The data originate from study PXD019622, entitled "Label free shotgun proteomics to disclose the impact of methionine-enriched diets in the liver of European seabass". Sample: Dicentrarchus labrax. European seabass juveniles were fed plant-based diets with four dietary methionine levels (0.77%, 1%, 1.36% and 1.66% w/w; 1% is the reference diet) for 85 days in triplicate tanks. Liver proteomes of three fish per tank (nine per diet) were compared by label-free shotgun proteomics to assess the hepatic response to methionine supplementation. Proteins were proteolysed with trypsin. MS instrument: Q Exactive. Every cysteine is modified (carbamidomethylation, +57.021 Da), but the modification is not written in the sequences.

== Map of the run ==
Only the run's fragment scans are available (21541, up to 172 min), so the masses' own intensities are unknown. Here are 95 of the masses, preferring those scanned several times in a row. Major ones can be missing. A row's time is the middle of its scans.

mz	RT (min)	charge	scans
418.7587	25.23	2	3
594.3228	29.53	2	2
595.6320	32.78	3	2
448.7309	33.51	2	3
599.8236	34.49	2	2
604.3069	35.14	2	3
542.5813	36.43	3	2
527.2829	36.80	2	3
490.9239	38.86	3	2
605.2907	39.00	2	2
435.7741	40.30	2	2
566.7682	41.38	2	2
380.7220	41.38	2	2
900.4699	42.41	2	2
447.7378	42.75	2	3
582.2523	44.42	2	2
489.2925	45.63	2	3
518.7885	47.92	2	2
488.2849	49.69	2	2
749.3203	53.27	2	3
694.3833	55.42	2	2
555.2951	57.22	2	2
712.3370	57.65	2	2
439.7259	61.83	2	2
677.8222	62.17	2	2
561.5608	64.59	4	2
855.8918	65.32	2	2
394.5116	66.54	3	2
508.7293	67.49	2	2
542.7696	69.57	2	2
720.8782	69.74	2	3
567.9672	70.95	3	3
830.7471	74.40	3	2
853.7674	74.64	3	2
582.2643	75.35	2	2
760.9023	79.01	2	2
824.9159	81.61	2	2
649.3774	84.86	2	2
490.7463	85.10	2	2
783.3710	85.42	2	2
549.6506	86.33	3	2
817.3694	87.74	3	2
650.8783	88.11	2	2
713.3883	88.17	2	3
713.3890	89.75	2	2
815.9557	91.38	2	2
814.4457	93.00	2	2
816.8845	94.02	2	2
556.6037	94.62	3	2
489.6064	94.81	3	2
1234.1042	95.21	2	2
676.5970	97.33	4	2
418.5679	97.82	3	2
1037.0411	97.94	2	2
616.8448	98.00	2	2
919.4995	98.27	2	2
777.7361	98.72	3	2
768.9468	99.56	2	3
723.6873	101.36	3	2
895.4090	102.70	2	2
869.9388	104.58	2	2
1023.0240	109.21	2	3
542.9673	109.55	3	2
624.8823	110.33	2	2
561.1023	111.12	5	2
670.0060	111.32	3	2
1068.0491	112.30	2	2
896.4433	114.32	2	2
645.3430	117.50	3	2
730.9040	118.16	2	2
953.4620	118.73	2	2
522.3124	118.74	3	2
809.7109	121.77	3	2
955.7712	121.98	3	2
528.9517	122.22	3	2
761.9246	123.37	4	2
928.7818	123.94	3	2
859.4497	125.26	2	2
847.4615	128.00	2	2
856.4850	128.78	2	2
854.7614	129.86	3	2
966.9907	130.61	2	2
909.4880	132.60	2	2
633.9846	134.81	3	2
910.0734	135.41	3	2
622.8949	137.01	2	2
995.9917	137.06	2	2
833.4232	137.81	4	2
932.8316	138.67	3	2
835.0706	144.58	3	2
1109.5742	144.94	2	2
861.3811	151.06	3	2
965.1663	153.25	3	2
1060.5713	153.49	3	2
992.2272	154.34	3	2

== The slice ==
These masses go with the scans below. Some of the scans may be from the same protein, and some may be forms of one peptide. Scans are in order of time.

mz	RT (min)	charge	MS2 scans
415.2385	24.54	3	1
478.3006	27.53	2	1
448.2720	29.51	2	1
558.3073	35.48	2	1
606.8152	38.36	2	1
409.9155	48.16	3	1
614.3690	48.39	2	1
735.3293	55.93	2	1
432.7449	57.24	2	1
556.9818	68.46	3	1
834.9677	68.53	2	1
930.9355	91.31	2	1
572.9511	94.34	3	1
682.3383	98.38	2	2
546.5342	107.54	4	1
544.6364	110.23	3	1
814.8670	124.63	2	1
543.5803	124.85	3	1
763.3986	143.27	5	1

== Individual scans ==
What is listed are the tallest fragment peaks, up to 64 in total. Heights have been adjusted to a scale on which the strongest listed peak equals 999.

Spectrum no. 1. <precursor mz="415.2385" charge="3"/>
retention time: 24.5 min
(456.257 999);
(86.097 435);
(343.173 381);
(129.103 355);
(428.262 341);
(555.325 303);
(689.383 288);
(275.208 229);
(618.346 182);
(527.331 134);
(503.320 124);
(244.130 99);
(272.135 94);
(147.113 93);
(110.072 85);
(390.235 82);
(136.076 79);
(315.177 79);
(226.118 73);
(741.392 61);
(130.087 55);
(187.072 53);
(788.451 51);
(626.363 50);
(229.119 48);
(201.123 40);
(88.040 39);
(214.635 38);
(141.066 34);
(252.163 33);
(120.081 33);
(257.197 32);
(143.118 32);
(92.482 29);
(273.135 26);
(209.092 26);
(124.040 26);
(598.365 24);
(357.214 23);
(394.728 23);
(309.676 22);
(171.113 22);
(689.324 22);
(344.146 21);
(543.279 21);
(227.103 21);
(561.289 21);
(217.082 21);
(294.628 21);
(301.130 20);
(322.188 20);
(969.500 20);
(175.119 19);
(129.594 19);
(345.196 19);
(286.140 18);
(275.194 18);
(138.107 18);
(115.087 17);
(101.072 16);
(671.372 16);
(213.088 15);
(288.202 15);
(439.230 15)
What each peak is: 456.257 = b4, 86.097 = L/I immonium, 343.173 = b3, 129.103 = y1-H2O, 428.262 = a4, 555.325 = b5, 689.383 = y6, 275.208 = y2, 618.346 = y5, 527.331 = a5, 503.320 = y4, 244.130 = int DK, 272.135 = b2, 147.113 = y1, 390.235 = y3, 315.177 = a3, 741.392 = b7, 130.087 = y1-NH3, 187.072 = int DA, 788.451 = y7, 626.363 = b6, 229.119 = int DL, 201.123 = int DL-CO, 88.040 = D immonium, 252.163 = y4^2, 257.197 = y2-H2O, 143.118 = int VA-CO, 598.365 = a6, 357.214 = int LDK, 394.728 = y7^2, 309.676 = y5^2, 171.113 = int VA, 344.146 = int DLD, 969.500 = b9, 129.594 = y2-NH3^2, 345.196 = y6^2, 286.140 = int VAD, 138.107 = y2^2, 671.372 = y6-H2O, 439.230 = b4-NH3
Match: RDAIVADLDKK
Chance of being right: 0.99

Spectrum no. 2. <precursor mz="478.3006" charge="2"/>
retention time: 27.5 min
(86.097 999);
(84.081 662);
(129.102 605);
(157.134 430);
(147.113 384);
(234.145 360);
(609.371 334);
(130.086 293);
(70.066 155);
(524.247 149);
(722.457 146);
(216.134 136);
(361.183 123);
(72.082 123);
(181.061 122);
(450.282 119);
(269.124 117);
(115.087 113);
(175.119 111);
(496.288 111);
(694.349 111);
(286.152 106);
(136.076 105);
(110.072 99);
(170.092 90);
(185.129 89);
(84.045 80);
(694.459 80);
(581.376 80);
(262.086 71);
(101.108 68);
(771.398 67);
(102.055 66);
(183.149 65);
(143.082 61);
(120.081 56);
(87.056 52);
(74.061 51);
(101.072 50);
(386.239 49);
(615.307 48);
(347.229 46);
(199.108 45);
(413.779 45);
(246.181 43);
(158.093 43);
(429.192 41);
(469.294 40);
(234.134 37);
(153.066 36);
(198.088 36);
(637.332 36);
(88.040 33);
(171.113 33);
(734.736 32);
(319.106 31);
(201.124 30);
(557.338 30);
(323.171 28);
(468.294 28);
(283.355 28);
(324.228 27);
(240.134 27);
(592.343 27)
What each peak is: 86.097 = L/I immonium, 84.081 = K-NH3 immonium, 129.102 = y1-H2O, 147.113 = y1, 234.145 = y2, 609.371 = b5, 130.086 = y1-NH3, 70.066 = P immonium, 722.457 = b6, 216.134 = y2-H2O, 269.124 = b2-NH3, 496.288 = b4, 286.152 = b2, 84.045 = E-H2O immonium, 694.459 = a6, 581.376 = a5, 101.108 = K immonium, 102.055 = a1, 347.229 = y3, 413.779 = y7^2, 469.294 = prec-H2O^2, 201.124 = int LS, 468.294 = a4, 324.228 = int PIL, 240.134 = b4-NH3^2, 592.343 = b5-NH3
Match: ERPILLSK
Chance of being right: 0.99
Probable second peptide in the scan: NM[Oxidation]GLYGER [z=2] - 175.119 = y1, 262.086 = b2, 319.106 = b3, 361.183 = y3, 524.247 = y4, 637.332 = y5, 694.349 = y6

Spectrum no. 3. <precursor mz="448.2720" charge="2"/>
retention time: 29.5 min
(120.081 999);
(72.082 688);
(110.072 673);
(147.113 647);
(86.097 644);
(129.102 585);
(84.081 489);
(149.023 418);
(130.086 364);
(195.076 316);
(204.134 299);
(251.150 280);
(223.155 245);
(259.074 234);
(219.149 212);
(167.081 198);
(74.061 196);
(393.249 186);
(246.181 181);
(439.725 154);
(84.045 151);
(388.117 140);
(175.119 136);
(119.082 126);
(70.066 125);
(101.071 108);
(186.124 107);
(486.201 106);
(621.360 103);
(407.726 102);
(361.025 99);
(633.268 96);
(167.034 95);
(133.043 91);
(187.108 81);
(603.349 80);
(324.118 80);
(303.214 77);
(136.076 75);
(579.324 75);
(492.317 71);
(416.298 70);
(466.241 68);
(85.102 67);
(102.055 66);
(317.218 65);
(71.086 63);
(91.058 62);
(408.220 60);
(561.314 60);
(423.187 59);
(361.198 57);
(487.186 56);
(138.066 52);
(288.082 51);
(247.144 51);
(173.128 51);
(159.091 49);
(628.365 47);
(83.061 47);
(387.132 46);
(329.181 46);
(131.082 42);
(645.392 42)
What each peak is: 110.072 = H immonium, 147.113 = y1, 86.097 = L/I immonium, 129.102 = y1-H2O, 84.081 = K-NH3 immonium, 130.086 = y1-NH3, 204.134 = y2, 251.150 = b2, 223.155 = a2, 84.045 = Q-NH3 immonium, 101.071 = Q immonium, 186.124 = y2-H2O, 187.108 = y2-NH3, 579.324 = b5, 466.241 = b4, 317.218 = y3, 561.314 = b5-H2O, 361.198 = b3-H2O, 628.365 = y6-NH3, 329.181 = int LQS, 645.392 = y6
Match: HLQSLLGK
Chance of being right: 0.99

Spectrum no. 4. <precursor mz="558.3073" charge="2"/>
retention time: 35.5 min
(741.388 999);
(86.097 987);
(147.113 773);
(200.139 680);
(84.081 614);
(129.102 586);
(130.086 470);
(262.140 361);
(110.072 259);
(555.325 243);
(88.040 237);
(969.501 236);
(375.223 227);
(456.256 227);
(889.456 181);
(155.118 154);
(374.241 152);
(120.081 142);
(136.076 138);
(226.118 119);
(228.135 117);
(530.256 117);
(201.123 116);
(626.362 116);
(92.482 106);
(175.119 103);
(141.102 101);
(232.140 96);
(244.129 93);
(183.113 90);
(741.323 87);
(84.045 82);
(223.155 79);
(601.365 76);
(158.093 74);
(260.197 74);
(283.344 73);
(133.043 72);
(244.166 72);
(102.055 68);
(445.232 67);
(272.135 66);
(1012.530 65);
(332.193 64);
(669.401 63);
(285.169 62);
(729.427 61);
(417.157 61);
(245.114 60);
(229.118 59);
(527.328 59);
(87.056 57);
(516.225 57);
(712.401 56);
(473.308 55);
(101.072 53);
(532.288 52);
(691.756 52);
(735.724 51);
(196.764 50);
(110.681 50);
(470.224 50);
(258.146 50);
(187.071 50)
Compared with scan 1, the neutral mass is about 128.09 Da lighter. Shared peaks include that scan's b2, b4, b5, b6, b7, b9 and y1. Moved by the same mass: scan 1's y3 to 262.140 (y2 here), y4 to 375.223 (y3 here).
What each peak is: 741.388 = b7, 86.097 = L/I immonium, 147.113 = y1, 84.081 = K-NH3 immonium, 129.102 = y1-H2O, 130.086 = y1-NH3, 262.140 = y2, 555.325 = b5, 88.040 = D immonium, 969.501 = b9, 375.223 = y3, 456.256 = b4, 201.123 = int DL-CO, 626.362 = b6, 244.129 = y2-H2O, 272.135 = b2, 245.114 = y2-NH3, 229.118 = int DL, 527.328 = a5, 187.071 = int DA
Match: RDAIVADLDK
Chance of being right: 0.99
Probable second peptide in the scan: NICQQVNIK [z=2] - 228.135 = b2, 260.197 = y2, 374.241 = y3, 473.308 = y4, 516.225 = b4, 601.365 = y5, 729.427 = y6, 889.456 = y7

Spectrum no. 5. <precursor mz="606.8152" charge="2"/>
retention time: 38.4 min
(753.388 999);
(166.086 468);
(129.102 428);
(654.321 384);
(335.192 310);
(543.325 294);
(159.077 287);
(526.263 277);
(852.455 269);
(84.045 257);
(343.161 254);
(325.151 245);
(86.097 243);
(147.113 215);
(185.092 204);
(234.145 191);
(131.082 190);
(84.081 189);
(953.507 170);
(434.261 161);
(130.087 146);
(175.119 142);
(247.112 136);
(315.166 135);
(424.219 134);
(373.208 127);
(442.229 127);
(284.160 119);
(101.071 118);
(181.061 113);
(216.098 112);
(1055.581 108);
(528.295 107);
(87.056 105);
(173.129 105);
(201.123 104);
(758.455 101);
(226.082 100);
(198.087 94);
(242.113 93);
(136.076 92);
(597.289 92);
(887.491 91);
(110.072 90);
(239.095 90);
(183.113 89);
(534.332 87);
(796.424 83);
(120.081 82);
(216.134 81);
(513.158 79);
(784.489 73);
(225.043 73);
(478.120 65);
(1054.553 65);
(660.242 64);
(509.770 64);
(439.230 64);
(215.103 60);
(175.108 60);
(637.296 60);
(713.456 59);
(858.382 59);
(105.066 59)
What each peak is: 753.388 = y6, 654.321 = y5, 159.077 = b2, 526.263 = y4, 852.455 = y7, 84.045 = Q-NH3 immonium, 343.161 = b4-H2O, 131.082 = a2, 953.507 = y8, 175.119 = y1, 315.166 = int VQS, 373.208 = int ATTV, 442.229 = b5-H2O, 101.071 = Q immonium, 242.113 = b3-H2O, 136.076 = Y immonium, 1054.553 = y9, 439.230 = y3, 637.296 = y5-NH3
Match: SATTVVQSYTR
Chance of being right: 0.99
Probable second peptide in the scan: VM[Oxidation]LGETNPAESKPGTIR [z=3] - 247.112 = b2, 543.325 = y5, 758.455 = y7, 887.491 = y8, 1055.581 = y10

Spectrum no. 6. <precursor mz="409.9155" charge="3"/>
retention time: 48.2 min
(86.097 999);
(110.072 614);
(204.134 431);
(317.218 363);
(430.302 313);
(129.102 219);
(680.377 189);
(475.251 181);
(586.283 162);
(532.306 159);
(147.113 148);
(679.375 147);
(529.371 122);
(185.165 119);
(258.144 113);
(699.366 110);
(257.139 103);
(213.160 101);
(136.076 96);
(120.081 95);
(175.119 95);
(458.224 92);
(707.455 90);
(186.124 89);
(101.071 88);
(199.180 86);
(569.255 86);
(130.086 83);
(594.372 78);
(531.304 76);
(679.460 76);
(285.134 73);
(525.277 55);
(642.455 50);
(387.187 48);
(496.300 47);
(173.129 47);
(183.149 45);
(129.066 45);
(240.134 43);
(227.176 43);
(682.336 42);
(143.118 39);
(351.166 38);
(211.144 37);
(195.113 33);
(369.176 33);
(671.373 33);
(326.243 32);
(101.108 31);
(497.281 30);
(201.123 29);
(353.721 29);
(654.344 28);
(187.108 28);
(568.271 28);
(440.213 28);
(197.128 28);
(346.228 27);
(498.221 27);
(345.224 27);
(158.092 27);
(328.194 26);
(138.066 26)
What each peak is: 86.097 = L/I immonium, 204.134 = y2, 317.218 = y3, 430.302 = y4, 129.102 = y1-H2O, 586.283 = b5, 532.306 = b10-H2O^2, 147.113 = y1, 529.371 = y5, 185.165 = int LV-CO, 258.144 = b2, 699.366 = b6, 213.160 = int LV, 458.224 = b4, 186.124 = y2-H2O, 101.071 = Q immonium, 199.180 = int IL-CO, 569.255 = b5-NH3, 130.086 = y1-NH3, 285.134 = b5-NH3^2, 642.455 = y6, 387.187 = b3, 240.134 = b2-H2O, 227.176 = int IL, 682.336 = b6-NH3, 369.176 = b3-H2O, 671.373 = a6, 326.243 = int LVI, 101.108 = a1, 187.108 = y2-NH3, 568.271 = b5-H2O, 440.213 = b4-H2O
Match: KEEAQLVILGK
Chance of being right: 0.99

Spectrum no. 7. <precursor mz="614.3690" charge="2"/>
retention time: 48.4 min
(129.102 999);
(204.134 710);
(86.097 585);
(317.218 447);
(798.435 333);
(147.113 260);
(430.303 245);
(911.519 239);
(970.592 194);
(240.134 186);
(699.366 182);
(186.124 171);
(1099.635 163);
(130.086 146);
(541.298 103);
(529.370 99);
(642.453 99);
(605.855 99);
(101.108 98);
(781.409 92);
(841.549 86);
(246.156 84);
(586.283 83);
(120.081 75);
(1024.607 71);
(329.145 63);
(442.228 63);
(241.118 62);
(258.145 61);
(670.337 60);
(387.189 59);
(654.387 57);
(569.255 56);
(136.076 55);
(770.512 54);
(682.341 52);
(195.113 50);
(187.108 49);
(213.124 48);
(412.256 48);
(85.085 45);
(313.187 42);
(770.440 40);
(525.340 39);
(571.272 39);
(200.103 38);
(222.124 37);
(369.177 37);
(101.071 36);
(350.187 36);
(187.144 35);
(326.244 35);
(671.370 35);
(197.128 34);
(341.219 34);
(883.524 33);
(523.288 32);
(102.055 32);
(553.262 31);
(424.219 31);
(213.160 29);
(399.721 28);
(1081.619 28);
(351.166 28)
Same neutral mass as scan 6, in a different charge state and at about the same time. Shared peaks include that scan's b5, b6, y1, y2, y3, y4, y5 and y6.
What each peak is: 129.102 = y1-H2O, 204.134 = y2, 86.097 = L/I immonium, 317.218 = y3, 798.435 = b7, 147.113 = y1, 430.303 = y4, 911.519 = b8, 970.592 = y9, 240.134 = b2-H2O, 699.366 = b6, 186.124 = y2-H2O, 1099.635 = y10, 130.086 = y1-NH3, 529.370 = y5, 642.453 = y6, 605.855 = prec-NH3^2, 101.108 = a1, 781.409 = b7-NH3, 841.549 = y8, 586.283 = b5, 1024.607 = b9, 329.145 = int EAQ, 442.228 = int EAQL, 241.118 = b2-NH3, 258.145 = b2, 387.189 = b3, 569.255 = b5-NH3, 770.512 = y7, 682.341 = b6-NH3, 187.108 = y2-NH3, 412.256 = int AQLV, 313.187 = int AQL, 770.440 = a7, 200.103 = int AQ, 369.177 = b3-H2O, 101.071 = Q immonium, 350.187 = b6^2, 326.244 = int LVI, 671.370 = a6, 341.219 = int QLV, 883.524 = a8, 102.055 = E immonium, 213.160 = int LV, 399.721 = b7^2, 1081.619 = b10
Match: KEEAQLVILGK
Chance of being right: 0.99

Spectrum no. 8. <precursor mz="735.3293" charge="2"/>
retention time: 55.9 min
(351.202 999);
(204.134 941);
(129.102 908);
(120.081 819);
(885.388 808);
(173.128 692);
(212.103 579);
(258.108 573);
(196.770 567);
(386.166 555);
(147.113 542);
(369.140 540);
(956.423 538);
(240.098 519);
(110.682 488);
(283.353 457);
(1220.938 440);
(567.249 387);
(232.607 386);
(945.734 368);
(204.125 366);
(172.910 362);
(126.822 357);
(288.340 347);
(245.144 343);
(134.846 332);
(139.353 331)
What each peak is: 351.202 = y3, 204.134 = y2, 129.102 = y1-H2O, 120.081 = F immonium, 885.388 = y7, 258.108 = b2, 386.166 = b3, 147.113 = y1, 369.140 = b3-NH3, 956.423 = y8, 240.098 = b2-H2O, 567.249 = b5-H2O
Match: QEQQASCTWFGK
Chance of being right: 0.99

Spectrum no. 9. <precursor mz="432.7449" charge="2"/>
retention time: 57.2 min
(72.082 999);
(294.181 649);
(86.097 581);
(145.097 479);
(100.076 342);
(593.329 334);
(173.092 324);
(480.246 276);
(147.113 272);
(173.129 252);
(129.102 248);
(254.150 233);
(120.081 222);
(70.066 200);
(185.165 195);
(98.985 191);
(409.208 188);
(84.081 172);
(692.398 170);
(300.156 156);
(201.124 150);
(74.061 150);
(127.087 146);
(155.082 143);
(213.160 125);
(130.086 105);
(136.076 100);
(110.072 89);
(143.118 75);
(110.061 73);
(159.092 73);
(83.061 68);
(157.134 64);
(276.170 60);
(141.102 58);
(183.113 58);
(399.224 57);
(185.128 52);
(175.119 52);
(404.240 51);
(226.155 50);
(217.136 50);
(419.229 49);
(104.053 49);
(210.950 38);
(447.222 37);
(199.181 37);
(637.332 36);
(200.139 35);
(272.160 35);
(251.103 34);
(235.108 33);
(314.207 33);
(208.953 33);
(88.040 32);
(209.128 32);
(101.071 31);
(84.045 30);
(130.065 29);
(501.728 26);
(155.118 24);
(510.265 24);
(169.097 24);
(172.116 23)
What each peak is: 72.082 = V immonium, 294.181 = y2, 86.097 = L/I immonium, 145.097 = a2, 593.329 = y5, 173.092 = b2, 480.246 = y4, 147.113 = y1, 173.129 = int TV-CO, 129.102 = y1-H2O, 254.150 = b3-H2O, 120.081 = F immonium, 185.165 = int VL-CO, 409.208 = y3, 84.081 = K-NH3 immonium, 692.398 = y6, 300.156 = int LAD, 201.124 = int TV, 74.061 = T immonium, 155.082 = b2-H2O, 213.160 = int VL, 130.086 = y1-NH3, 157.134 = int LA-CO, 276.170 = y2-H2O, 183.113 = int TV-H2O, 399.224 = int VLAD, 185.128 = int LA, 447.222 = int LADF, 272.160 = b3, 314.207 = int TVL, 88.040 = D immonium
Match: ATVLADFK
Chance of being right: 0.99

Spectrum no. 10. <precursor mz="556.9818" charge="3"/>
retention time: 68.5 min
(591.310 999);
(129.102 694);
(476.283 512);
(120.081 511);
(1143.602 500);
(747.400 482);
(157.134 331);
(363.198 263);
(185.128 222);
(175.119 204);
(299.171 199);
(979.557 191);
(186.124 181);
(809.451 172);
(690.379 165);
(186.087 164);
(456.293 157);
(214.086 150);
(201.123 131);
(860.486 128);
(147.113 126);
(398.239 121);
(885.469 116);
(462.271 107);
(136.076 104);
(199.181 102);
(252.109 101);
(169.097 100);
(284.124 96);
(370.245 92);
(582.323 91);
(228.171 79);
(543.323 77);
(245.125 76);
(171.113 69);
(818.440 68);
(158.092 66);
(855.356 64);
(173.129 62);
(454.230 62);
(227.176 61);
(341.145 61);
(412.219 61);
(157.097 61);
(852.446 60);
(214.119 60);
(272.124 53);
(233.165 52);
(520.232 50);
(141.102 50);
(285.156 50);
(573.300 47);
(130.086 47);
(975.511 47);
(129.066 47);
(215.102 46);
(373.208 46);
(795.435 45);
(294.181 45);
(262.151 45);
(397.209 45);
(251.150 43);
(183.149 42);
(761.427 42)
What each peak is: 591.310 = y5, 129.102 = int GV-CO, 476.283 = y4, 1143.602 = y11, 747.400 = y7, 157.134 = a2, 363.198 = y3, 185.128 = b2, 175.119 = y1, 299.171 = b3, 979.557 = b10, 186.124 = int NV-CO, 809.451 = b8, 690.379 = y6, 186.087 = int AN, 860.486 = y8, 398.239 = b4, 169.097 = int PA, 284.124 = int PAD, 370.245 = a4, 228.171 = int VK, 245.125 = y2-NH3, 171.113 = int LG, 158.092 = y1-NH3, 454.230 = int PADLG, 412.219 = int KPAD, 157.097 = int GV, 214.119 = int NV, 272.124 = int GVD, 141.102 = int PA-CO, 285.156 = int ANV, 573.300 = y5-H2O, 975.511 = y9, 215.102 = int VD, 262.151 = y2, 397.209 = int PADL
Match: IANVKPADLGVDITSR
Chance of being right: 0.99

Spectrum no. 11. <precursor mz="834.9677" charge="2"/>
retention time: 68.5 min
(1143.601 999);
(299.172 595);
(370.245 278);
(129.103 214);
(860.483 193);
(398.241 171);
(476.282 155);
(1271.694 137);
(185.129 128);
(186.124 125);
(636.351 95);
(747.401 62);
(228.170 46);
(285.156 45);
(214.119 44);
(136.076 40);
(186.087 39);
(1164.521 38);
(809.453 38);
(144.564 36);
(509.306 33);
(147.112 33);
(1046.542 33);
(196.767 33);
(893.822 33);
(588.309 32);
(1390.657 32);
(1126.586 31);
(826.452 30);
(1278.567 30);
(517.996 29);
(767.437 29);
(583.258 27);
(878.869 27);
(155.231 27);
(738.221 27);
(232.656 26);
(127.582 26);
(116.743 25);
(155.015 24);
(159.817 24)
Same neutral mass as scan 10, in a different charge state and at about the same time. The peaks in common include that scan's b2, b3, b4, b8, y4, y7, y8 and y11.
What each peak is: 1143.601 = y11, 299.172 = b3, 370.245 = a4, 860.483 = y8, 398.241 = b4, 476.282 = y4, 1271.694 = y12, 185.129 = b2, 186.124 = int NV-CO, 636.351 = y12^2, 747.401 = y7, 228.170 = int VK, 285.156 = int ANV, 214.119 = int NV, 186.087 = int AN, 809.453 = b8, 509.306 = b5-NH3, 1046.542 = y10, 1126.586 = y11-NH3, 826.452 = prec-NH3^2
Match: IANVKPADLGVDITSR
Chance of being right: 0.99

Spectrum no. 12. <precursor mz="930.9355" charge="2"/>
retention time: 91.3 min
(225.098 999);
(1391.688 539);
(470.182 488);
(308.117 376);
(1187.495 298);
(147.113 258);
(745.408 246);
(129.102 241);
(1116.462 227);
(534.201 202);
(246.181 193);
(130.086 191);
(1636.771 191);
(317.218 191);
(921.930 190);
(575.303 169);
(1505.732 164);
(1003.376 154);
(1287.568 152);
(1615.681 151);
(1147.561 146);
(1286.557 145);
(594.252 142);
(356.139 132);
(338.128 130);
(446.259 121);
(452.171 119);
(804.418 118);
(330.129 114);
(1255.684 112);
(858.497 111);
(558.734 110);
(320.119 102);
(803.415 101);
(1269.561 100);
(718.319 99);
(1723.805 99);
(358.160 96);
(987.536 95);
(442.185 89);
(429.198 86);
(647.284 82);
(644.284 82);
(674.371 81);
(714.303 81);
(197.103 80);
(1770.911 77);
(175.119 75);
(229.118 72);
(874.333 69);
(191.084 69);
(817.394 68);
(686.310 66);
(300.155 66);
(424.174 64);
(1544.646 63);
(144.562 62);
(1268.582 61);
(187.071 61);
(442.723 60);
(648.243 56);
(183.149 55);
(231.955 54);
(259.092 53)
What each peak is: 225.098 = b2, 1391.688 = y12, 470.182 = b4, 1187.495 = b10, 147.113 = y1, 745.408 = y7, 129.102 = y1-H2O, 1116.462 = b9, 534.201 = int PFCE, 246.181 = y2, 130.086 = y1-NH3, 1636.771 = y14, 317.218 = y3, 921.930 = prec-H2O^2, 575.303 = y5, 1505.732 = y13, 1003.376 = b8, 1287.568 = b11+i, 1615.681 = b14, 1147.561 = y10, 1286.557 = b11, 594.252 = b10^2, 356.139 = b3, 338.128 = b3-H2O, 446.259 = y4, 452.171 = b4-H2O, 330.129 = int EEA, 858.497 = y8, 558.734 = b9^2, 718.319 = int PFCEIA, 1723.805 = y15, 358.160 = int VEE, 987.536 = y9, 442.185 = a4, 429.198 = int AVEE, 647.284 = int PFCEI, 674.371 = y6, 714.303 = b6, 197.103 = a2, 229.118 = int VE, 874.333 = b7, 686.310 = a6, 300.155 = int AVE, 1544.646 = b13, 259.092 = int EE
Match: HSMNPFCEIAVEEAVK
Chance of being right: 0.99

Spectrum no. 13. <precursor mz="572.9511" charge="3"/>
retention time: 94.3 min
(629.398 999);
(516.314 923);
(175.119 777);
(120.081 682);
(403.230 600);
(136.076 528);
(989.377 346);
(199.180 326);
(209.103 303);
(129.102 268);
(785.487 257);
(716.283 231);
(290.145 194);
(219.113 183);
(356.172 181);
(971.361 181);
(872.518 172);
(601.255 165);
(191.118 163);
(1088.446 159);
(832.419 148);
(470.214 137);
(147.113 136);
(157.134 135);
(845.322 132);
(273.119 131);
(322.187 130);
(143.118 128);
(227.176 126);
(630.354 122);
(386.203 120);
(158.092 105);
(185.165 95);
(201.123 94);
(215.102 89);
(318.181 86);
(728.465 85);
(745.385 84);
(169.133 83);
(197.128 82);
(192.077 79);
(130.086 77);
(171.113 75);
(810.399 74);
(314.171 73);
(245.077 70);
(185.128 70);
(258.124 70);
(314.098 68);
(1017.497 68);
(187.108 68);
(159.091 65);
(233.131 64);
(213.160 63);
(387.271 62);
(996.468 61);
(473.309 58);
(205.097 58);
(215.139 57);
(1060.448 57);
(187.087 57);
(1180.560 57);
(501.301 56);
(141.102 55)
What each peak is: 629.398 = y5, 516.314 = y4, 175.119 = y1, 120.081 = F immonium, 403.230 = y3, 989.377 = b9, 199.180 = int LL-CO, 209.103 = b2, 785.487 = y7, 716.283 = b6, 290.145 = y2, 356.172 = b3, 971.361 = b9-H2O, 872.518 = y8, 601.255 = b5, 1088.446 = b10, 470.214 = b4, 845.322 = b7, 273.119 = y2-NH3, 227.176 = int LL, 386.203 = y3-NH3, 158.092 = y1-NH3, 185.165 = int VL-CO, 728.465 = y6, 245.077 = int DE, 213.160 = int VL, 1060.448 = a10
Match: AHFNMDESGVLLLDR
Chance of being right: 0.99

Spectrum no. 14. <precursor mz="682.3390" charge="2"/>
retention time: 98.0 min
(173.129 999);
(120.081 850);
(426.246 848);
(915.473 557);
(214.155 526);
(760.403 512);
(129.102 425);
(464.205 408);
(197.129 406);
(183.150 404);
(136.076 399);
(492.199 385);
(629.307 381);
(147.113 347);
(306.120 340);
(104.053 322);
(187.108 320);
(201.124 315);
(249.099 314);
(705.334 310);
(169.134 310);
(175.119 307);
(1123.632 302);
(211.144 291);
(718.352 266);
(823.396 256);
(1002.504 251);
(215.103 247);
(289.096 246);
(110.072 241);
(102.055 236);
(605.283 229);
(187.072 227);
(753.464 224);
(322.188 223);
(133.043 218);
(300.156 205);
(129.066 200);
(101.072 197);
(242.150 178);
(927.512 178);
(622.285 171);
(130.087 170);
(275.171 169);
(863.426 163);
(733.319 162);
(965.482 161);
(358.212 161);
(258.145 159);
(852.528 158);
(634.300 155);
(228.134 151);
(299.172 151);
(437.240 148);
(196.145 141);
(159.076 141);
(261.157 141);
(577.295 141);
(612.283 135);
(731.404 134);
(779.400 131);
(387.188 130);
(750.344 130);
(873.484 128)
What each peak is: 120.081 = F immonium, 915.473 = y8, 187.108 = a2, 705.334 = y6, 175.119 = y1, 1002.504 = y9, 215.103 = b2, 102.055 = E immonium, 133.043 = C(cam) immonium, 634.300 = y5
Match: DVFSPLAAECVR
Chance of being right: 0.99

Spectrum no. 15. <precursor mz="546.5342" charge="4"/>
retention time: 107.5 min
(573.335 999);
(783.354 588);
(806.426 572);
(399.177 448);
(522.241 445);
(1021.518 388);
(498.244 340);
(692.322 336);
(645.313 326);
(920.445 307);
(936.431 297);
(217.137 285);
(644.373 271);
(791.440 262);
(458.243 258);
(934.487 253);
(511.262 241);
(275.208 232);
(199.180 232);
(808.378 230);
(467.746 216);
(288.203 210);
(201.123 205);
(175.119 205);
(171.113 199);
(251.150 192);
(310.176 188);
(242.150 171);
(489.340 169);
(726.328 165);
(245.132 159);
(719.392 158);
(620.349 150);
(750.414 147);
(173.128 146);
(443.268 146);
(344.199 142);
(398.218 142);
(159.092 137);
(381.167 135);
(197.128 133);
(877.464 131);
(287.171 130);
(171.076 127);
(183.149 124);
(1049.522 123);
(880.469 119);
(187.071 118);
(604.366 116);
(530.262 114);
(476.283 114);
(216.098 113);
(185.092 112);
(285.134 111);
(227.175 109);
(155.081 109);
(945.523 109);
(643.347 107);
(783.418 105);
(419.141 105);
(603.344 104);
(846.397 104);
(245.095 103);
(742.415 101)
What each peak is: 806.426 = y7, 399.177 = b3, 1021.518 = y10, 498.244 = b4, 645.313 = b5, 936.431 = b7, 934.487 = y9, 511.262 = y10^2, 275.208 = y2, 808.378 = b6, 467.746 = y9^2, 489.340 = y4, 719.392 = y6, 381.167 = b3-H2O, 877.464 = y8, 1049.522 = b8, 604.366 = y5, 216.098 = int SGA, 419.141 = int SDDT, 245.095 = b2-NH3
Match: NFHVFYQLLSGASDDTLKK
Chance of being right: 0.99

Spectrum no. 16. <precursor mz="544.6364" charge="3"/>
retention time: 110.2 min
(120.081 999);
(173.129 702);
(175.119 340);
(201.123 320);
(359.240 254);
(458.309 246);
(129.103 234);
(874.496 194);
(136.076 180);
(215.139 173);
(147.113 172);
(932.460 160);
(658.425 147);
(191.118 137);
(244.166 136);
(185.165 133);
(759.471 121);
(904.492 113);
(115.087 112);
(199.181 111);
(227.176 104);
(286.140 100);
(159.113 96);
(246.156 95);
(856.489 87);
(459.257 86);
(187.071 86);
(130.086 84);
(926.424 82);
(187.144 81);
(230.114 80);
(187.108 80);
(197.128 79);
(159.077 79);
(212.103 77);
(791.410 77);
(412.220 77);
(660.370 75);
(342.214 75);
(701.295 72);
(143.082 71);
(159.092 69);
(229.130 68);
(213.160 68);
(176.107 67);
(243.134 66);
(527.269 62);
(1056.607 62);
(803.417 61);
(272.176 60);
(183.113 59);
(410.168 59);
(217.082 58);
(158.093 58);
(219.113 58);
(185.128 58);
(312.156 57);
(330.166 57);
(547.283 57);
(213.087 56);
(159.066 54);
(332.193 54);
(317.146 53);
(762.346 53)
What each peak is: 173.129 = a2, 175.119 = y1, 201.123 = b2, 359.240 = y3, 458.309 = y4, 874.496 = y8, 658.425 = y6, 759.471 = y7, 246.156 = y2, 856.489 = y8-H2O, 412.220 = b4-H2O, 342.214 = y3-NH3, 229.130 = y2-NH3, 1056.607 = y10-H2O, 183.113 = b2-H2O, 158.093 = y1-NH3, 312.156 = b3-NH3, 330.166 = int LDT, 317.146 = int TQS
Match: SLQTQSLDTLSVLAR
Chance of being right: 0.99

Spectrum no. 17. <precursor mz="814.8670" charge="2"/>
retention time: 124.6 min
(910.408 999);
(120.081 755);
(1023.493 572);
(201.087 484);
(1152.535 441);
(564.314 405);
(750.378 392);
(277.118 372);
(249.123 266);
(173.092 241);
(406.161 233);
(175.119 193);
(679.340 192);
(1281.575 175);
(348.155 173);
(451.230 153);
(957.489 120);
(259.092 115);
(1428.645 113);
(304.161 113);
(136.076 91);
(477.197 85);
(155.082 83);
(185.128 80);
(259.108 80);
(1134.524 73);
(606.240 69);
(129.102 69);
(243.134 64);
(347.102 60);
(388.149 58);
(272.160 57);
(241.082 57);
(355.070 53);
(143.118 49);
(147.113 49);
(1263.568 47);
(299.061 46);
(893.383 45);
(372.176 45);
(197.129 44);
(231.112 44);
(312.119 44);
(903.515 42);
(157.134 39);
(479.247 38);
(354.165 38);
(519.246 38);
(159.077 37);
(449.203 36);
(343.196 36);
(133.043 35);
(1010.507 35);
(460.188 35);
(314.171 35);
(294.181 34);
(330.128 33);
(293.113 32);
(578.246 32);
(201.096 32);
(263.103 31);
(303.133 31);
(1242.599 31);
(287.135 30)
What each peak is: 910.408 = y7, 120.081 = F immonium, 1023.493 = y8, 201.087 = b2, 1152.535 = y9, 564.314 = y4, 750.378 = y6, 277.118 = int EF, 249.123 = int EF-CO, 173.092 = a2, 406.161 = int EFE, 175.119 = y1, 679.340 = y5, 1281.575 = y10, 348.155 = b3, 451.230 = y3, 259.092 = int EE, 1428.645 = y11, 304.161 = y2, 477.197 = b4, 259.108 = int EF-H2O, 1134.524 = y9-H2O, 606.240 = b5, 243.134 = int EL, 347.102 = int CAD, 388.149 = int EFE-H2O, 241.082 = int EE-H2O, 1263.568 = y10-H2O, 893.383 = y7-NH3, 372.176 = int EEL, 354.165 = int EEL-H2O, 519.246 = int FEEL, 449.203 = a4, 133.043 = C(cam) immonium, 460.188 = int LCAD, 578.246 = a5, 287.135 = y2-NH3
Match: AEFEELCADLFER
Chance of being right: 0.99

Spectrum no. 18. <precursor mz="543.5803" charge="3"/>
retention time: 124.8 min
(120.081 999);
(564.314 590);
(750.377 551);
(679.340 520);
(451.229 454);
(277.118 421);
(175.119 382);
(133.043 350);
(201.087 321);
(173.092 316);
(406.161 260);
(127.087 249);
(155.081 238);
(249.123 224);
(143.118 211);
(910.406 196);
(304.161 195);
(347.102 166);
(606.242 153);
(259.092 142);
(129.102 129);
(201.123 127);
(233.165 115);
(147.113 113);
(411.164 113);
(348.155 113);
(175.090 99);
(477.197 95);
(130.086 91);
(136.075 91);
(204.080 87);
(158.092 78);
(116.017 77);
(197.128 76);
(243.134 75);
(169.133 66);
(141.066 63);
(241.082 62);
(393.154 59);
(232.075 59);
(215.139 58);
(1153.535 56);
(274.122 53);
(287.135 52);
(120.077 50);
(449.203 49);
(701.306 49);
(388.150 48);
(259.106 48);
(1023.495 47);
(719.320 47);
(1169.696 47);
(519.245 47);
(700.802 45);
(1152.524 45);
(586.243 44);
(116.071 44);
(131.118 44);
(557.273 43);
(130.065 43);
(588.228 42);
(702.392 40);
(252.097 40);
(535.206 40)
Same neutral mass as scan 17, at another charge and at about the same time. The peaks in common include that scan's y2, y3, y4, y5, y6, y7, y8 and y9.
What each peak is: 120.081 = F immonium, 564.314 = y4, 750.377 = y6, 679.340 = y5, 451.229 = y3, 277.118 = int EF, 175.119 = y1, 133.043 = C(cam) immonium, 201.087 = b2, 173.092 = a2, 406.161 = int EFE, 249.123 = int EF-CO, 910.406 = y7, 304.161 = y2, 347.102 = int CAD, 606.242 = b5, 259.092 = int EE, 348.155 = b3, 477.197 = b4, 204.080 = int CA-CO, 158.092 = y1-NH3, 243.134 = int EL, 241.082 = int EE-H2O, 232.075 = int CA, 215.139 = int EL-CO, 1153.535 = y9+i, 274.122 = int LC, 287.135 = y2-NH3, 449.203 = a4, 388.150 = int EFE-H2O, 259.106 = int EF-H2O, 1023.495 = y8, 719.320 = b6, 519.245 = int FEEL, 1152.524 = y9, 588.228 = b5-H2O, 535.206 = int EFEE
Match: AEFEELCADLFER
Chance of being right: 0.99

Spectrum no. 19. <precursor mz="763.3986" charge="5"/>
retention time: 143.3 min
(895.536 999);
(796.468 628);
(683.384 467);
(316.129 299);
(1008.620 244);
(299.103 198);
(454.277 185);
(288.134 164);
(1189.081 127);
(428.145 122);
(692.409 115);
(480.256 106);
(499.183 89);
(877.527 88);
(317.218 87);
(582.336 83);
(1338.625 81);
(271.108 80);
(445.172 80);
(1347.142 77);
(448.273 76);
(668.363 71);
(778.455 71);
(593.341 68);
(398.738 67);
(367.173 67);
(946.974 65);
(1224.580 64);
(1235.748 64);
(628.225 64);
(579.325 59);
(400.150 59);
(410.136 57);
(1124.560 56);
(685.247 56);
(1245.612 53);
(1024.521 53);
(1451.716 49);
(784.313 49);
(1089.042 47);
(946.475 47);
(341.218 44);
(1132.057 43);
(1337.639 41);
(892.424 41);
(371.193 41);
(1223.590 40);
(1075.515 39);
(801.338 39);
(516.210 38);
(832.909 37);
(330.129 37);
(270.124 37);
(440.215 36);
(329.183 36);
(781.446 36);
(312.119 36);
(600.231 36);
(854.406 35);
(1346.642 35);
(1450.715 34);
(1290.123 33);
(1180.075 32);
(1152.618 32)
What each peak is: 895.536 = y8, 796.468 = y7, 683.384 = y6, 316.129 = b2, 1008.620 = y9, 454.277 = y4, 288.134 = a2, 480.256 = int LTQH, 877.527 = y8-H2O, 317.218 = y3, 582.336 = y5, 1338.625 = b12-NH3, 445.172 = b3, 1347.142 = b24^2+i, 448.273 = y8^2, 668.363 = int PETLIN, 778.455 = y7-H2O, 398.738 = y7^2, 367.173 = int TQH, 1235.748 = y11, 341.218 = int VLQ, 1337.639 = b12-H2O, 371.193 = int LQE, 801.338 = b7, 516.210 = b4, 330.129 = int EEA, 312.119 = int EEA-H2O, 1346.642 = b24^2, 1450.715 = b26-H2O^2
Match: WEEAEGVLQEALDKDSSHPETLINLIVLTQHLGK
Chance of being right: 0.90

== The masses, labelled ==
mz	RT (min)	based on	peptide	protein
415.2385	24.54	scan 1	RDAIVADLDKK	Coatomer subunit epsilon (A0A8C4HGC4)
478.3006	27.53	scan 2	ERPILLSK	hyou1
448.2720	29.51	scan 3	HLQSLLGK	hyou1
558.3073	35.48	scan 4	RDAIVADLDK	Coatomer subunit epsilon (A0A8C4HGC4)
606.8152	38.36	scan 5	SATTVVQSYTR	myo1b
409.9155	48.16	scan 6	KEEAQLVILGK	Electron transfer flavoprotein subunit beta (A0A8C4DI77)
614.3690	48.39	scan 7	KEEAQLVILGK	Electron transfer flavoprotein subunit beta (A0A8C4DI77)
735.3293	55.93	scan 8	QEQQASCTWFGK	caska
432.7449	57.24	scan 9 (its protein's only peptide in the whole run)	ATVLADFK	Protein AMBP (A0A8P4GKL5) (rests on one peptide)
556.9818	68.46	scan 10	IANVKPADLGVDITSR	Electron transfer flavoprotein subunit beta (A0A8C4DI77)
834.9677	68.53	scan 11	IANVKPADLGVDITSR	Electron transfer flavoprotein subunit beta (A0A8C4DI77)
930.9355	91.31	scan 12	HSMNPFCEIAVEEAVK	Electron transfer flavoprotein subunit beta (A0A8C4DI77)
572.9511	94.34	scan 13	AHFNMDESGVLLLDR	hyou1
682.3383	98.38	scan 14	DVFSPLAAECVR	Importin 4 (A0A8C4E1N5)
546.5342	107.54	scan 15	NFHVFYQLLSGASDDTLKK	myo1b
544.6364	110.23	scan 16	SLQTQSLDTLSVLAR	Importin 4 (A0A8C4E1N5)
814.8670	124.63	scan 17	AEFEELCADLFER	hyou1
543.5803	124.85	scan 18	AEFEELCADLFER	hyou1
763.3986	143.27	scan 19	WEEAEGVLQEALDKDSSHPETLINLIVLTQHLGK	Coatomer subunit epsilon (A0A8C4HGC4)

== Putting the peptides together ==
- Scans 1, 4 and 19: 3 peptides of Coatomer subunit epsilon (A0A8C4HGC4). These scans cover residues 93-103 and 243-276 of its 321 residues.
- Scans 2, 3, 13, 17 and 18: 4 peptides of Hypoxia up-regulated protein 1 (hyou1, A0A8C4DSY5). These scans cover residues 92-99, 337-349, 531-545 and 864-871 of its 986 residues.
- Scans 5 and 15: 2 peptides of Unconventional myosin-Ib (myo1b, A0A8C4HEV1). These scans cover residues 201-219 and 749-759 of its 1166 residues.
- Scans 6, 7, 10, 11 and 12: 3 peptides of Electron transfer flavoprotein subunit beta (A0A8C4DI77). These scans cover residues 60-75, 138-148 and 230-245 of its 279 residues.
- Scans 14 and 16: 2 peptides of Importin 4 (A0A8C4E1N5). These scans cover residues 554-568 and 573-584 of its 1108 residues.